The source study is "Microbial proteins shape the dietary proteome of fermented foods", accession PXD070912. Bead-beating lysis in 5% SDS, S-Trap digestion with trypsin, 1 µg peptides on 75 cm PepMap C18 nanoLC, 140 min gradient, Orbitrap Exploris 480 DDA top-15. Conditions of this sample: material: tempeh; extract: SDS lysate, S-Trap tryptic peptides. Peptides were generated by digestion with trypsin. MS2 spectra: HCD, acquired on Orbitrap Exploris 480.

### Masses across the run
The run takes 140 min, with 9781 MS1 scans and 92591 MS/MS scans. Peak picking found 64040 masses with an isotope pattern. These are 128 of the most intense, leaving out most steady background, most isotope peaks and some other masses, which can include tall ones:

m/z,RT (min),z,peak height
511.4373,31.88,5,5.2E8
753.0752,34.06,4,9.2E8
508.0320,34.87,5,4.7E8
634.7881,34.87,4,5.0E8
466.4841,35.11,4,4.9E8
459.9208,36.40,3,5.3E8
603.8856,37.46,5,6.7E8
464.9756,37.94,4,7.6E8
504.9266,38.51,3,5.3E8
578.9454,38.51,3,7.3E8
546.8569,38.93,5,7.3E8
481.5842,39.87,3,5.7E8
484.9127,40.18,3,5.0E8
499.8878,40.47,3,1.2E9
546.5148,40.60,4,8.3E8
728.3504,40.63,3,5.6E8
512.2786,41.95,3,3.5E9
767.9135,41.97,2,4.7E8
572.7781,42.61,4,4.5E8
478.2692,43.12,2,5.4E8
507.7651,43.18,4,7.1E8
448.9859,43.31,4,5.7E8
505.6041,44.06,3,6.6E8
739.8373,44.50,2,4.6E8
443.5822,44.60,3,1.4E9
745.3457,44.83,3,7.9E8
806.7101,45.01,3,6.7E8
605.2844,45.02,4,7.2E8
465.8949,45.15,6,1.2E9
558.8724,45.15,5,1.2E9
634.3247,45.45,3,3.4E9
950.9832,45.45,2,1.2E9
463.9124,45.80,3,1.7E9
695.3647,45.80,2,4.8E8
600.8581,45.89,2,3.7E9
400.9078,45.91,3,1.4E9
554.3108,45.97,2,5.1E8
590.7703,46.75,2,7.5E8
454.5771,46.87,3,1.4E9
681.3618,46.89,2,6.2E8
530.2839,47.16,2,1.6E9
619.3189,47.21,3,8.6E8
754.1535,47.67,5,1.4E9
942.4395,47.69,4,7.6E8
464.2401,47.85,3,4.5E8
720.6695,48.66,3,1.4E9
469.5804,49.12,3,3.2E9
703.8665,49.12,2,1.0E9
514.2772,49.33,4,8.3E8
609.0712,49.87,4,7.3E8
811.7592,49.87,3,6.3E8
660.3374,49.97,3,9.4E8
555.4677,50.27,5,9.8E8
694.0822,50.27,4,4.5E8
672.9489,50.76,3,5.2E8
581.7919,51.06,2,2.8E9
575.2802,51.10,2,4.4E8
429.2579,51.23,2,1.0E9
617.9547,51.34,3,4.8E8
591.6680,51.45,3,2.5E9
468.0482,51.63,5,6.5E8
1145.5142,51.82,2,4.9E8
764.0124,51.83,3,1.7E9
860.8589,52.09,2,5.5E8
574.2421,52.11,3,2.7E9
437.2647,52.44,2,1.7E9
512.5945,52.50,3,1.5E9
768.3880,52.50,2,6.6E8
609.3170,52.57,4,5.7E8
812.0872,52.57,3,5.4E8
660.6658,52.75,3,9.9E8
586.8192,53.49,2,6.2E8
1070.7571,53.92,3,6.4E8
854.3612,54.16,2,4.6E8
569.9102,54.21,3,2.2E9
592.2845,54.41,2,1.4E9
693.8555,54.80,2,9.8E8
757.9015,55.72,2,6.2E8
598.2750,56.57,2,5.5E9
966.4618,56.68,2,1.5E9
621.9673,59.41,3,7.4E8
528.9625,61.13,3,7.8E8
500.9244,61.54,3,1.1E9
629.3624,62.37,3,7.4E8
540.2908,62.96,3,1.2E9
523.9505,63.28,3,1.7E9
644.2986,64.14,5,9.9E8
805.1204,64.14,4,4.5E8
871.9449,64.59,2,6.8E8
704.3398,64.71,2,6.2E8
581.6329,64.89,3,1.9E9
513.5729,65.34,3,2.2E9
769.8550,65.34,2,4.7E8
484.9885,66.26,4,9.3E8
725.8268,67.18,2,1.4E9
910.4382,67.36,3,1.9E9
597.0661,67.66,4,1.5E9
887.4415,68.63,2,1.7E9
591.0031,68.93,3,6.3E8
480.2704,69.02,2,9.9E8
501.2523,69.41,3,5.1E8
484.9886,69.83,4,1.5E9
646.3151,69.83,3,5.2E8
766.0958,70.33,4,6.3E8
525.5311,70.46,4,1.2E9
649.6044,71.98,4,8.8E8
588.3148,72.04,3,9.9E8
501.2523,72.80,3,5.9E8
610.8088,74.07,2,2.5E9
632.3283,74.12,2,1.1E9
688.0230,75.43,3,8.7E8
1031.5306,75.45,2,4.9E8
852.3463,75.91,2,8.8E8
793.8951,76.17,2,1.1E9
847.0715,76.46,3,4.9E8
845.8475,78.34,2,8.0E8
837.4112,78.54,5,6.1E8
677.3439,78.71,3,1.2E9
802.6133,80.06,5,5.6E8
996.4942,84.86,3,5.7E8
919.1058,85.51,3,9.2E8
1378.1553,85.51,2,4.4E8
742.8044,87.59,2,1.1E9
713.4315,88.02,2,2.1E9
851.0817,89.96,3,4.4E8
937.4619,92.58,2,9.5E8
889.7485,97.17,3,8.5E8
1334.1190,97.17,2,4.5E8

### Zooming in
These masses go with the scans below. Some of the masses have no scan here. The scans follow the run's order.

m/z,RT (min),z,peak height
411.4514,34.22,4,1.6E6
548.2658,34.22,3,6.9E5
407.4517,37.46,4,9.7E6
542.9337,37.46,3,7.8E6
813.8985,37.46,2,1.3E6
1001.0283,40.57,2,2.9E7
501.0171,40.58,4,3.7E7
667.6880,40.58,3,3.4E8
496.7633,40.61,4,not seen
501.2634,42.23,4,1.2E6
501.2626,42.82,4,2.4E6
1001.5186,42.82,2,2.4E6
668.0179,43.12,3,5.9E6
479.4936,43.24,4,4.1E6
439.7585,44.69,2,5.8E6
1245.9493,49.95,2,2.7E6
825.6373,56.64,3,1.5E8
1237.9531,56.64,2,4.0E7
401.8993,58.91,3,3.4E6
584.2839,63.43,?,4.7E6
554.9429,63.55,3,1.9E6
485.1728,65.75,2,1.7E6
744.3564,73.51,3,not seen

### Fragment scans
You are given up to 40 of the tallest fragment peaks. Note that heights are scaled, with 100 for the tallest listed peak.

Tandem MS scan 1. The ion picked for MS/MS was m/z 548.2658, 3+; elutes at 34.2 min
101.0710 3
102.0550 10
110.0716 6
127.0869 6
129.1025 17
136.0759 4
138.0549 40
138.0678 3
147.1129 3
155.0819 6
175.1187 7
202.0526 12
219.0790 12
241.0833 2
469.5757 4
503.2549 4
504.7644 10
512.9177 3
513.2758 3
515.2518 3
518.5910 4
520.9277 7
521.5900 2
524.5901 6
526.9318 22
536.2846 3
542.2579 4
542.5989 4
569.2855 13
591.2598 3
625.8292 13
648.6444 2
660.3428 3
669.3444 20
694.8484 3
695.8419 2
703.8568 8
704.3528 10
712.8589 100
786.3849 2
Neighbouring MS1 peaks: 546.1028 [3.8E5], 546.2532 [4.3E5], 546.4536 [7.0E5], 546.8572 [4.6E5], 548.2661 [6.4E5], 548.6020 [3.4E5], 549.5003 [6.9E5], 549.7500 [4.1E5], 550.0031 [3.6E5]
Rank 1: AM[Oxidation]SSIEGAKERYER 99%
Annotation: 102.0550 imm E | 136.0759 imm Y | 155.0819 b2-CH4SO | 175.1187 y1 | 219.0790 b2 | 504.7644 y8 2+ | 524.5901 y13 3+ | 526.9318 p-CH4SO 3+ | 542.2579 p-H2O 3+ | 569.2855 y9 2+ | 625.8292 y10 2+ | 660.3428 y11-H2O 2+ | 669.3444 y11 2+ | 703.8568 y12-H2O 2+ | 704.3528 y12-NH3 2+ | 712.8589 y12 2+ | 786.3849 y13 2+

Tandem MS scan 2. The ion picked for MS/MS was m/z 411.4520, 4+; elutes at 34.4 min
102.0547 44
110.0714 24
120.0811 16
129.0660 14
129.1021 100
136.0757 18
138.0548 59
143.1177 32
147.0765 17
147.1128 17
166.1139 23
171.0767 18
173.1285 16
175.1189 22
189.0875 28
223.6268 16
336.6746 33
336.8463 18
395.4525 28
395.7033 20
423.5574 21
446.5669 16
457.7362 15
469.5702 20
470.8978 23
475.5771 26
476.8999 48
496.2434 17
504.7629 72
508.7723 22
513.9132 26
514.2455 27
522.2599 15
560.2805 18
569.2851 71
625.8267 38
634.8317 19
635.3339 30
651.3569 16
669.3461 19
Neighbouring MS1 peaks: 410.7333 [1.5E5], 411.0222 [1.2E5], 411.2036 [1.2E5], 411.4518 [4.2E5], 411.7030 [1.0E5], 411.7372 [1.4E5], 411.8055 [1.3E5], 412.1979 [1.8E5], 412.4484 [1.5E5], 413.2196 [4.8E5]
Same neutral mass as scan 1, in a different charge state and at about the same time. Recurring here: scan 1's y1, y8 2+, y9 2+, y10 2+ and y11 2+.
Rank 1: AM[Oxidation]SSIEGAKERYER 90%
Annotation: 102.0547 imm E | 136.0757 imm Y | 175.1189 y1 | 336.8463 y8 3+ | 395.4525 p-CH4SO 4+ | 395.7033 p-CH4SO 4+ iso1 | 446.5669 y11 3+ | 475.5771 y12 3+ | 496.2434 y8-NH3 2+ | 504.7629 y8 2+ | 560.2805 y9-H2O 2+ | 569.2851 y9 2+ | 625.8267 y10 2+ | 669.3461 y11 2+

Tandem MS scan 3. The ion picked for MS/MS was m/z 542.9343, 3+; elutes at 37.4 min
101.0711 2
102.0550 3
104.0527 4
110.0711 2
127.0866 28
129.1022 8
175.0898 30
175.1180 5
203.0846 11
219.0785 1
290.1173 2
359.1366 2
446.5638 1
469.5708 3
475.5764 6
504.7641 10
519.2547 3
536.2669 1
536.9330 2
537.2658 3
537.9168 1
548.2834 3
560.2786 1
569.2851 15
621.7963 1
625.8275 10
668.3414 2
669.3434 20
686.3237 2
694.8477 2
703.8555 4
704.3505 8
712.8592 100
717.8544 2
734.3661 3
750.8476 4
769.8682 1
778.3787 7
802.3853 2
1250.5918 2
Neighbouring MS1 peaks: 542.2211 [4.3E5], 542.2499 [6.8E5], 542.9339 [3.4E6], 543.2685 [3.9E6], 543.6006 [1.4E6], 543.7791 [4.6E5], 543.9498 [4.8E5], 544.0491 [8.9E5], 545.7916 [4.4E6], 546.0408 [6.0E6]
Relative to scan 1, this peptide measures about 15.99 Da lighter. Recurring here: scan 1's y1, y8 2+, y9 2+, y10 2+, y11 2+ and y12 2+. Shifted by that mass, divided by the ion's charge: that scan's b2 to 203.0846, y13 2+ to 778.3787, y13 3+ to 519.2547.
Rank 1: AMSSIEGAKERYER 99%
Annotation: 102.0550 imm E | 104.0527 imm M | 175.0898 a2 | 175.1180 y1 | 203.0846 b2 | 219.0785 int(MS) | 290.1173 b3 | 359.1366 b4-H2O | 446.5638 y11 3+ | 475.5764 y12 3+ | 504.7641 y8 2+ | 519.2547 y13 3+ | 536.9330 p-H2O 3+ | 537.2658 p-H2O 3+ iso1 | 560.2786 y9-H2O 2+ | 569.2851 y9 2+ | 625.8275 y10 2+ | 669.3434 y11 2+ | 703.8555 y12-H2O 2+ | 704.3505 y12-NH3 2+ | 712.8592 y12 2+ | 769.8682 y13-NH3 2+ | 778.3787 y13 2+

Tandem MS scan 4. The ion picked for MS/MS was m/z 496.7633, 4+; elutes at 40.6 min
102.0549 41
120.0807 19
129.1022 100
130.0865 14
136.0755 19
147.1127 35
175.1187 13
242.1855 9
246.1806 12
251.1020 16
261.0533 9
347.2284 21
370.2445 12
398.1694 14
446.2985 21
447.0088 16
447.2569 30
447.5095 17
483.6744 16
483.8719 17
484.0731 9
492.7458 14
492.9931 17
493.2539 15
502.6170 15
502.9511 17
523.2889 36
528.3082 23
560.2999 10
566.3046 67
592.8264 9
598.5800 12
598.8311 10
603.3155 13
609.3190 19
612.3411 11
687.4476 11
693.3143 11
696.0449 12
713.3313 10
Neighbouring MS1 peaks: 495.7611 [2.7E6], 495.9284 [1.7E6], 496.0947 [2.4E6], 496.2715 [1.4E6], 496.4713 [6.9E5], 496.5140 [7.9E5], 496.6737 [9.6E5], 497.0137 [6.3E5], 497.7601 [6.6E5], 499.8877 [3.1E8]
Rank 1: KLQGEN[Ammonia-loss]EEEEKGAIVTVK 35%
Annotation: 102.0549 imm E | 129.1022 y1-H2O | 130.0865 y1-NH3 | 147.1127 y1 | 242.1855 b2 | 246.1806 y2 | 347.2284 y3 | 370.2445 b3 | 446.2985 y4 | 528.3082 y10-H2O 2+ | 592.8264 y11-H2O 2+ | 687.4476 y7 | 713.3313 b13 2+

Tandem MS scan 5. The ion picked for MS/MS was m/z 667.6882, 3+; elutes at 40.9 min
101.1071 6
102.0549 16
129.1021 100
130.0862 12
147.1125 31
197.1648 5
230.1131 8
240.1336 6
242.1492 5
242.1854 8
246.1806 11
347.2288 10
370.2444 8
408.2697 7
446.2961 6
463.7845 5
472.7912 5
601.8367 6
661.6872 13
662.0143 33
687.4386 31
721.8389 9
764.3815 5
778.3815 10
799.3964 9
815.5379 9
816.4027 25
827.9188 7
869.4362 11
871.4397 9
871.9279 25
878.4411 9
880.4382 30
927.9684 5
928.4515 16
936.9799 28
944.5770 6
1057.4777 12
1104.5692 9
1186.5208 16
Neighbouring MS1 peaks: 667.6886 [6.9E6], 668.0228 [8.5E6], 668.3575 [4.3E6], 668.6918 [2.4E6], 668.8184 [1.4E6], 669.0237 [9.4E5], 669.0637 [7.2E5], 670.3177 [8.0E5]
Rank 1: KLQGENEEEEKGAIVTVK 99%
Annotation: 101.1071 a1 | 102.0549 imm E | 129.1021 y1-H2O | 130.0862 y1-NH3 | 147.1125 y1 | 242.1492 int(LQ) | 242.1854 b2 | 246.1806 y2 | 347.2288 y3 | 370.2444 b3 | 408.2697 y8 2+ | 446.2961 y4 | 463.7845 y9-H2O 2+ | 472.7912 y9 2+ | 601.8367 y11 2+ | 661.6872 p-H2O 3+ | 662.0143 p-NH3 3+ | 687.4386 y7 | 721.8389 b13 2+ | 778.3815 b14 2+ | 799.3964 b7 | 815.5379 y8 | 816.4027 y15 2+ | 827.9188 b15 2+ | 869.4362 b16-H2O 2+ | 871.4397 y16-H2O 2+ | 871.9279 y16-NH3 2+ | 878.4411 b16 2+ | 880.4382 y16 2+ | 927.9684 b17 2+ | 936.9799 y17 2+ | 944.5770 y9 | 1057.4777 b9 | 1186.5208 b10

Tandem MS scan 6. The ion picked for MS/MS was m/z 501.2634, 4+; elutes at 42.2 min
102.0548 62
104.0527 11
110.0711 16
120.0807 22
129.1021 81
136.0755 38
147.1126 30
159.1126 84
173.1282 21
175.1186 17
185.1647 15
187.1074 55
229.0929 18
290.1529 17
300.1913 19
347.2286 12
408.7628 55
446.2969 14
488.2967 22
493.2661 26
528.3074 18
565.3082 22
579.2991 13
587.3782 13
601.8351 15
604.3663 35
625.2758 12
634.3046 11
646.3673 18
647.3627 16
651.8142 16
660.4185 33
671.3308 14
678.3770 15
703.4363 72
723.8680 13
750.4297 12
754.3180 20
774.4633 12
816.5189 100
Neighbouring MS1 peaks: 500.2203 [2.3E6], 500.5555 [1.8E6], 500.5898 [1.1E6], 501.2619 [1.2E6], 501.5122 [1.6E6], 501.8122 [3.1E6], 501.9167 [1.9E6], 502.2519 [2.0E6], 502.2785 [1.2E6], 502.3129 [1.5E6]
Against scan 5, the neutral mass is about 0.98 Da heavier. Recurring here: that scan's y1, y3, y4 and y11 2+.
Rank 1: KLQGEN[Deamidated]EEEEKGAIVTVK 80%
Annotation: 102.0548 imm E | 129.1021 y1-H2O | 147.1126 y1 | 347.2286 y3 | 446.2969 y4 | 528.3074 y10-H2O 2+ | 601.8351 y11 2+ | 671.3308 b6 | 723.8680 y13 2+

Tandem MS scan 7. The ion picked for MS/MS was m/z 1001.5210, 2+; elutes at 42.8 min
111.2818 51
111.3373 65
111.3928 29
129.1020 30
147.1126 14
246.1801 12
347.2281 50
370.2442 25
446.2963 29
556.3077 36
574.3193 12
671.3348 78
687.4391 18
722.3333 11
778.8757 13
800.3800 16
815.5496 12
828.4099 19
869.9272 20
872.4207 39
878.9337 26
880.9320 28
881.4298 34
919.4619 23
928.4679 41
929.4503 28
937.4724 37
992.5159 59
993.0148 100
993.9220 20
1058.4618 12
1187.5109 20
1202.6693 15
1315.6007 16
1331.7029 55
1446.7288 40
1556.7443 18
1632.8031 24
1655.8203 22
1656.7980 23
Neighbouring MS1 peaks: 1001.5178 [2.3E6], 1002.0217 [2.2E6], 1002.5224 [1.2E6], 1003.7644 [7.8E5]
Compared with scan 5, this peptide measures about 0.98 Da heavier. The peaks in common include scan 5's b3, y1, y2, y3, y4 and y7. Shifted by that mass, divided by the ion's charge: that scan's b7 to 800.3800, b9 to 1058.4618, b10 to 1187.5109, b13 2+ to 722.3333, b14 2+ to 778.8757.
Rank 1: KLQGEN[Deamidated]EEEEKGAIVTVK 99%
Annotation: 129.1020 y1-H2O | 147.1126 y1 | 246.1801 y2 | 347.2281 y3 | 370.2442 b3 | 446.2963 y4 | 556.3077 b5 | 671.3348 b6 | 687.4391 y7 | 722.3333 b13 2+ | 778.8757 b14 2+ | 800.3800 b7 | 828.4099 b15 2+ | 869.9272 b16-H2O 2+ | 872.4207 y16-NH3 2+ | 878.9337 b16 2+ | 880.9320 y16 2+ | 881.4298 y16 2+ iso1 | 919.4619 b17-H2O 2+ | 928.4679 b17 2+ | 937.4724 y17 2+ | 992.5159 p-H2O 2+ | 993.0148 p-NH3 2+ | 1058.4618 b9 | 1187.5109 b10 | 1202.6693 y11 | 1315.6007 b11 | 1331.7029 y12 | 1446.7288 y13 | 1556.7443 b14 | 1632.8031 y15 | 1655.8203 b15

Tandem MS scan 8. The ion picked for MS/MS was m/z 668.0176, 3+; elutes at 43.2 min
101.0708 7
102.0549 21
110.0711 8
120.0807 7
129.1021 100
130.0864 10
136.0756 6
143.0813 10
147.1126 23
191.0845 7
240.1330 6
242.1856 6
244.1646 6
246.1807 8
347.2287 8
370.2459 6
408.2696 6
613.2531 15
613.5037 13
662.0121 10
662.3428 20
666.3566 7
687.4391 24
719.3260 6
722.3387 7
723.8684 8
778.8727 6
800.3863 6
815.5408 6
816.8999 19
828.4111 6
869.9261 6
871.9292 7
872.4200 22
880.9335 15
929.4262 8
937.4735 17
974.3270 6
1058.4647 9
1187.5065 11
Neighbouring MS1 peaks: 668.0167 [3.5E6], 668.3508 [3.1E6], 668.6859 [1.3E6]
Same neutral mass as scan 7, in a different charge state and at about the same time. The peaks in common include that scan's b14 2+, b15 2+, y1, y2, y3, y7, y16 2+ and y17 2+.
Rank 1: KLQGEN[Deamidated]EEEEKGAIVTVK 98%
Annotation: 101.0708 imm Q | 102.0549 imm E | 129.1021 y1-H2O | 130.0864 y1-NH3 | 147.1126 y1 | 242.1856 b2 | 246.1807 y2 | 347.2287 y3 | 370.2459 b3 | 408.2696 y8 2+ | 662.0121 p-H2O 3+ | 662.3428 p-NH3 3+ | 666.3566 y12 2+ | 687.4391 y7 | 722.3387 b13 2+ | 723.8684 y13 2+ | 778.8727 b14 2+ | 800.3863 b7 | 815.5408 y8 | 816.8999 y15 2+ | 828.4111 b15 2+ | 869.9261 b16-H2O 2+ | 871.9292 y16-H2O 2+ | 872.4200 y16-NH3 2+ | 880.9335 y16 2+ | 929.4262 b8 | 937.4735 y17 2+ | 1058.4647 b9 | 1187.5065 b10

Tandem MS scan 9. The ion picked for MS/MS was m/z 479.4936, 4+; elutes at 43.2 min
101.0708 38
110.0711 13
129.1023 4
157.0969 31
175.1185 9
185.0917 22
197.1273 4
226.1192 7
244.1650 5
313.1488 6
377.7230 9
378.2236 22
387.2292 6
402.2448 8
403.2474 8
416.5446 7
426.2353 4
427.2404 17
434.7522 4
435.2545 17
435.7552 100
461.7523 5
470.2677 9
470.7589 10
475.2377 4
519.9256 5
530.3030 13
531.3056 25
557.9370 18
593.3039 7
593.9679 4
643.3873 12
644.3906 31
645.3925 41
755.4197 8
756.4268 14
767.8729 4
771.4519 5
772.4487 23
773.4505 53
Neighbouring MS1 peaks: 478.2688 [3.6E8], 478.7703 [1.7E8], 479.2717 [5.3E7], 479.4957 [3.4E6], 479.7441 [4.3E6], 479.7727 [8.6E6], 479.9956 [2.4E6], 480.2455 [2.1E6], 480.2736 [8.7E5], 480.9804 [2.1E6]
Rank 1: unknown

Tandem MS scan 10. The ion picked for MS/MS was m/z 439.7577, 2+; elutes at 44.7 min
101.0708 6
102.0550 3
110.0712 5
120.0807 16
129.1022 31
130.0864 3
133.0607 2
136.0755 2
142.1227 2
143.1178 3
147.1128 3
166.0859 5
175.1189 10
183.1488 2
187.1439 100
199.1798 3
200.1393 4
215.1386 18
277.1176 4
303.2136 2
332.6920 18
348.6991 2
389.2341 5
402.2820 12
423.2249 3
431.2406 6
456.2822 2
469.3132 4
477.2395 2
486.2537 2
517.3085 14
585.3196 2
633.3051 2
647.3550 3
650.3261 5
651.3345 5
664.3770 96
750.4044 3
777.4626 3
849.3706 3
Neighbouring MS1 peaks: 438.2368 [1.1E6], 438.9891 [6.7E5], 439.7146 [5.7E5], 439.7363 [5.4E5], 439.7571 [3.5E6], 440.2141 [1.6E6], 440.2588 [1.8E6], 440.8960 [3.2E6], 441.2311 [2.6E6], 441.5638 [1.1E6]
Rank 1: TIFDVKR 95%
Annotation: 120.0807 imm F | 175.1189 y1 | 187.1439 a2 | 215.1386 b2 | 303.2136 y2 | 332.6920 y5 2+ | 389.2341 y6 2+ | 402.2820 y3 | 431.2406 p-NH3 2+ | 517.3085 y4 | 647.3550 y5-NH3 | 664.3770 y5 | 777.4626 y6

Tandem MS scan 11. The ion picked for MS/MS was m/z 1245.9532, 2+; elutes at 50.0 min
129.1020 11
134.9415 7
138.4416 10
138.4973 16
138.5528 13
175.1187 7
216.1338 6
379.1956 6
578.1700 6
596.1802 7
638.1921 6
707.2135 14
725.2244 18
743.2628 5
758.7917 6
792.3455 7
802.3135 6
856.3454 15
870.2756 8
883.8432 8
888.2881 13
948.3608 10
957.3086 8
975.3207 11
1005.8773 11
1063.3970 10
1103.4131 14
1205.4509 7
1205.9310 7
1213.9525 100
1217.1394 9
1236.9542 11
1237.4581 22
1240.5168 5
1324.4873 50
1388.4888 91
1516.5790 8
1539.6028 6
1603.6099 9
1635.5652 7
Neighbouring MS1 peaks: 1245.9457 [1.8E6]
Rank 1: SYDDDEYSKPC[Carbamidomethyl]C[Carbamidomethyl]DLC[Carbamidomethyl]M[Oxidation]C[Carbamidomethyl]TR 99%
Annotation: 175.1187 y1 | 216.1338 int(SK) | 379.1956 int(YSK) | 578.1700 b5-H2O | 596.1802 b5 | 707.2135 b6-H2O | 725.2244 b6 | 743.2628 y5 | 758.7917 y11 2+ | 792.3455 y6-CH4SO | 802.3135 y12 2+ | 856.3454 y6 | 870.2756 b7-H2O | 883.8432 y13 2+ | 888.2881 b7 | 948.3608 y14 2+ | 957.3086 b8-H2O | 975.3207 b8 | 1005.8773 y15 2+ | 1063.3970 y16 2+ | 1103.4131 b9 | 1213.9525 p-CH4SO 2+ | 1236.9542 p-H2O 2+ | 1237.4581 p-H2O 2+ iso1 | 1324.4873 y10-CH4SO | 1388.4888 y10 | 1516.5790 y11 | 1603.6099 y12 | 1635.5652 b13

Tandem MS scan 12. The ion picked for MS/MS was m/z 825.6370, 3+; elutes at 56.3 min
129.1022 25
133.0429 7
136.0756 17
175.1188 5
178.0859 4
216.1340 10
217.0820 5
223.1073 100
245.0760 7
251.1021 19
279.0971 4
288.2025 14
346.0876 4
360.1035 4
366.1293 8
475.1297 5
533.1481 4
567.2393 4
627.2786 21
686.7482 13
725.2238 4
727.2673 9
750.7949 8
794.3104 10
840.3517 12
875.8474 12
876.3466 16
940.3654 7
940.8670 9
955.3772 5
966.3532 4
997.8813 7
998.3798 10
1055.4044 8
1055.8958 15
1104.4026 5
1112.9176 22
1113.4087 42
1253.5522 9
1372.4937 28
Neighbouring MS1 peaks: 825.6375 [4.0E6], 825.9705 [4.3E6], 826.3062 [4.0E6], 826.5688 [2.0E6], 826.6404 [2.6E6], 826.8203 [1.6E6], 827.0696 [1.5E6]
Against scan 11, the neutral mass is about 16.00 Da lighter. The peaks in common include that scan's b6 and y1. Moved by the same mass, divided by the ion's charge: scan 11's y5 to 727.2673, y6 to 840.3517, y10 to 1372.4937, y11 2+ to 750.7949, y12 2+ to 794.3104.
Rank 1: SYDDDEYSKPC[Carbamidomethyl]C[Carbamidomethyl]DLC[Carbamidomethyl]MC[Carbamidomethyl]TR 99%
Annotation: 133.0429 imm C(cam) | 136.0756 imm Y | 175.1188 y1 | 216.1340 int(SK) | 217.0820 int(DE-CO) | 223.1073 a2 | 245.0760 int(DE) | 251.1021 b2 | 279.0971 int(YD) | 346.0876 int(DDD) | 360.1035 int(DDE) | 366.1293 b3 | 475.1297 int(DDDE) | 533.1481 int(PC[Carbamidomethyl]C[Carbamidomethyl]D) | 567.2393 y4 | 686.7482 y10 2+ | 725.2238 b6 | 727.2673 y5 | 750.7949 y11 2+ | 794.3104 y12 2+ | 840.3517 y6 | 875.8474 y13 2+ | 876.3466 y13 2+ iso1 | 940.3654 y14 2+ | 940.8670 y14 2+ iso1 | 955.3772 y7 | 997.8813 y15 2+ | 998.3798 y15 2+ iso1 | 1055.4044 y16 2+ | 1104.4026 y17-NH3 2+ | 1112.9176 y17 2+ | 1372.4937 y10

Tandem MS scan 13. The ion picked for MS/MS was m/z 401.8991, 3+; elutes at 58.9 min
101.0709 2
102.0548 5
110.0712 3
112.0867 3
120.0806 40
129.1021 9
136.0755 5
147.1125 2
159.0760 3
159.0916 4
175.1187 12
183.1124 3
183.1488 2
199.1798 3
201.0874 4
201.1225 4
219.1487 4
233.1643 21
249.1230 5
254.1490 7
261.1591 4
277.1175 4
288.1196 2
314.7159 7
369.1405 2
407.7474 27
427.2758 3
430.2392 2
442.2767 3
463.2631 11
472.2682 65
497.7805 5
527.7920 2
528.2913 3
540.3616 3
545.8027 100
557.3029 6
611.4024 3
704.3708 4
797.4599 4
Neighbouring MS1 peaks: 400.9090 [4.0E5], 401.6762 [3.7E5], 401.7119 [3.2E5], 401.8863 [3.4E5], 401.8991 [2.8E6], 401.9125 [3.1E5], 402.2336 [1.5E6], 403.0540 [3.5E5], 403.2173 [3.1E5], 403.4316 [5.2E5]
Rank 1: IFEGEALLRR 99%
Annotation: 102.0548 imm E | 112.0867 imm R-NH3 | 120.0806 imm F | 175.1187 y1 | 201.0874 int(EA) | 233.1643 a2 | 249.1230 int(FE-CO) | 261.1591 b2 | 277.1175 int(FE) | 314.7159 y5 2+ | 407.7474 y7 2+ | 427.2758 y3-NH3 | 463.2631 y8-H2O 2+ | 472.2682 y8 2+ | 540.3616 y4-NH3 | 545.8027 y9 2+ | 611.4024 y5-NH3 | 797.4599 y7-NH3

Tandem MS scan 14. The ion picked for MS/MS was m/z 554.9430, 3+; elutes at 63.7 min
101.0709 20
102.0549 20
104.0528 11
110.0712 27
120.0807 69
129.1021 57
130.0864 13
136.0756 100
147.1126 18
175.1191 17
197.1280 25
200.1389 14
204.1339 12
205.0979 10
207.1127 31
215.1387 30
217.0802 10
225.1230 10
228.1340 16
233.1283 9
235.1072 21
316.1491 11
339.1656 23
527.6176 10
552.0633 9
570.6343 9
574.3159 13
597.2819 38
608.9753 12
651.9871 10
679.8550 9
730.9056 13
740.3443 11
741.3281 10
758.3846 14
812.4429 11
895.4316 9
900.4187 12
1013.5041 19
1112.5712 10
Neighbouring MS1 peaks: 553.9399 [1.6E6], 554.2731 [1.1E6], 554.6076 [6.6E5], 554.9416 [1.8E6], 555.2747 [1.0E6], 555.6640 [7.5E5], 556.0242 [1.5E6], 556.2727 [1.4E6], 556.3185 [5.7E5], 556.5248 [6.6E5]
Rank 1: ELNLSPNHYDLYGK 90%
Annotation: 102.0549 a1 | 110.0712 imm H | 129.1021 y1-H2O | 130.0864 y1-NH3 | 136.0756 imm Y | 147.1126 y1 | 204.1339 y2 | 215.1387 a2 | 225.1230 b2-H2O | 339.1656 b3-H2O | 597.2819 y10 2+ | 895.4316 y7

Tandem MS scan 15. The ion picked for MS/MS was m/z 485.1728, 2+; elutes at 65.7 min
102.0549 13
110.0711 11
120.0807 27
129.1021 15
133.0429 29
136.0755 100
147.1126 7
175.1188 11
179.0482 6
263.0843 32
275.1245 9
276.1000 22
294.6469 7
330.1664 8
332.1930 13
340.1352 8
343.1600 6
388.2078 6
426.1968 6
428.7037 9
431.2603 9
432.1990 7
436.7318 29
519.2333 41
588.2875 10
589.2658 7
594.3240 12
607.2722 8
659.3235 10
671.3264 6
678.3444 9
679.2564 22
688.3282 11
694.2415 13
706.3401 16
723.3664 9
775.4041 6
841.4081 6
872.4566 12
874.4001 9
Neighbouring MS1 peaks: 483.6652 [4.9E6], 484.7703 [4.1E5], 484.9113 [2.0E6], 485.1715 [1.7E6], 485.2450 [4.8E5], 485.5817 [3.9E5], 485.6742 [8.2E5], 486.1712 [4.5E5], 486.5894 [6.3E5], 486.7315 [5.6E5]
Rank 1: C[Pyro-carbamidomethyl]FC[Carbamidomethyl]SRPC[Carbamidomethyl] 75%
Annotation: 120.0807 imm F | 133.0429 imm C(cam) | 179.0482 y1 | 263.0843 a2 | 276.1000 y2 | 340.1352 y5 2+ | 432.1990 y3 | 519.2333 y4 | 679.2564 y5 | 694.2415 b5

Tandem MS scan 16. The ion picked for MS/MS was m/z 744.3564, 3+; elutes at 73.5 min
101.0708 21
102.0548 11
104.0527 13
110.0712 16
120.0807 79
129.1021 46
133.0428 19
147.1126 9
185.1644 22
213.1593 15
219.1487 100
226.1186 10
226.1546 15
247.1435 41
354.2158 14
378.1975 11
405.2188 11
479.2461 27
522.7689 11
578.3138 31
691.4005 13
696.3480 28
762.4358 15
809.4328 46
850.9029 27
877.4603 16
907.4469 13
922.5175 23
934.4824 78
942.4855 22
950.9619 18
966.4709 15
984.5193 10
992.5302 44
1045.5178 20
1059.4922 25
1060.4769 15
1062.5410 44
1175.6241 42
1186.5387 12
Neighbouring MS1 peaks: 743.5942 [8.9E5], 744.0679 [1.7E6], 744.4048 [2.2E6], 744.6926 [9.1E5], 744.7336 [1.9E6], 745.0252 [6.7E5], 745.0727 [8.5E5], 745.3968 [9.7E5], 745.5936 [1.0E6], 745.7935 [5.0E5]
Rank 1: LGC[Carbamidomethyl]SISALDKSSDDYEMIVK 90%
Annotation: 102.0548 imm E | 104.0527 imm M | 129.1021 y1-H2O | 133.0428 imm C(cam) | 147.1126 y1 | 850.9029 y15 2+ | 907.4469 y16 2+ | 950.9619 y17 2+ | 1045.5178 b10 | 1059.4922 y19 2+ | 1186.5387 y10
Likely also present: FVPKQPNMILQGDAIVTSSGK/3 at m/z 744.07, with 247.1435 b2 | 378.1975 y4 | 479.2461 y5 | 578.3138 y6 | 691.4005 y7 | 762.4358 y8 | 877.4603 y9 | 934.4824 y10 | 942.4855 b8 | 1062.5410 y11 | 1175.6241 y12

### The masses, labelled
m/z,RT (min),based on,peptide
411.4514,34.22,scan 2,AM[Oxidation]SSIEGAKERYER
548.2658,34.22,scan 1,AM[Oxidation]SSIEGAKERYER
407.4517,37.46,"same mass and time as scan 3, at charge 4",AMSSIEGAKERYER
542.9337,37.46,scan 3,AMSSIEGAKERYER
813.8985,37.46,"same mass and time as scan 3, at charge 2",AMSSIEGAKERYER
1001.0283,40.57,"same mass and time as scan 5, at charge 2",KLQGENEEEEKGAIVTVK
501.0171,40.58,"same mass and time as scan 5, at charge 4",KLQGENEEEEKGAIVTVK
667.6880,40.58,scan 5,KLQGENEEEEKGAIVTVK
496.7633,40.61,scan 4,KLQGEN[Ammonia-loss]EEEEKGAIVTVK (only a guess)
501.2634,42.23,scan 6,KLQGEN[Deamidated]EEEEKGAIVTVK (uncertain)
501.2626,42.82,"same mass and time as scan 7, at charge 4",KLQGEN[Deamidated]EEEEKGAIVTVK
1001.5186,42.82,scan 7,KLQGEN[Deamidated]EEEEKGAIVTVK
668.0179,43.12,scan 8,KLQGEN[Deamidated]EEEEKGAIVTVK
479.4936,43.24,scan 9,unknown
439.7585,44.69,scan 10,TIFDVKR
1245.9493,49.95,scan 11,SYDDDEYSKPC[Carbamidomethyl]C[Carbamidomethyl]DLC[Carbamidomethyl]M[Oxidation]C[Carbamidomethyl]TR
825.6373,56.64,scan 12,SYDDDEYSKPC[Carbamidomethyl]C[Carbamidomethyl]DLC[Carbamidomethyl]MC[Carbamidomethyl]TR
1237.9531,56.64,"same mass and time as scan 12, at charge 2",SYDDDEYSKPC[Carbamidomethyl]C[Carbamidomethyl]DLC[Carbamidomethyl]MC[Carbamidomethyl]TR
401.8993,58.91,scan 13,IFEGEALLRR
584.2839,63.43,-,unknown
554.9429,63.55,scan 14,ELNLSPNHYDLYGK
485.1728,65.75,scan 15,C[Pyro-carbamidomethyl]FC[Carbamidomethyl]SRPC[Carbamidomethyl] (uncertain)
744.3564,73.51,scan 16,LGC[Carbamidomethyl]SISALDKSSDDYEMIVK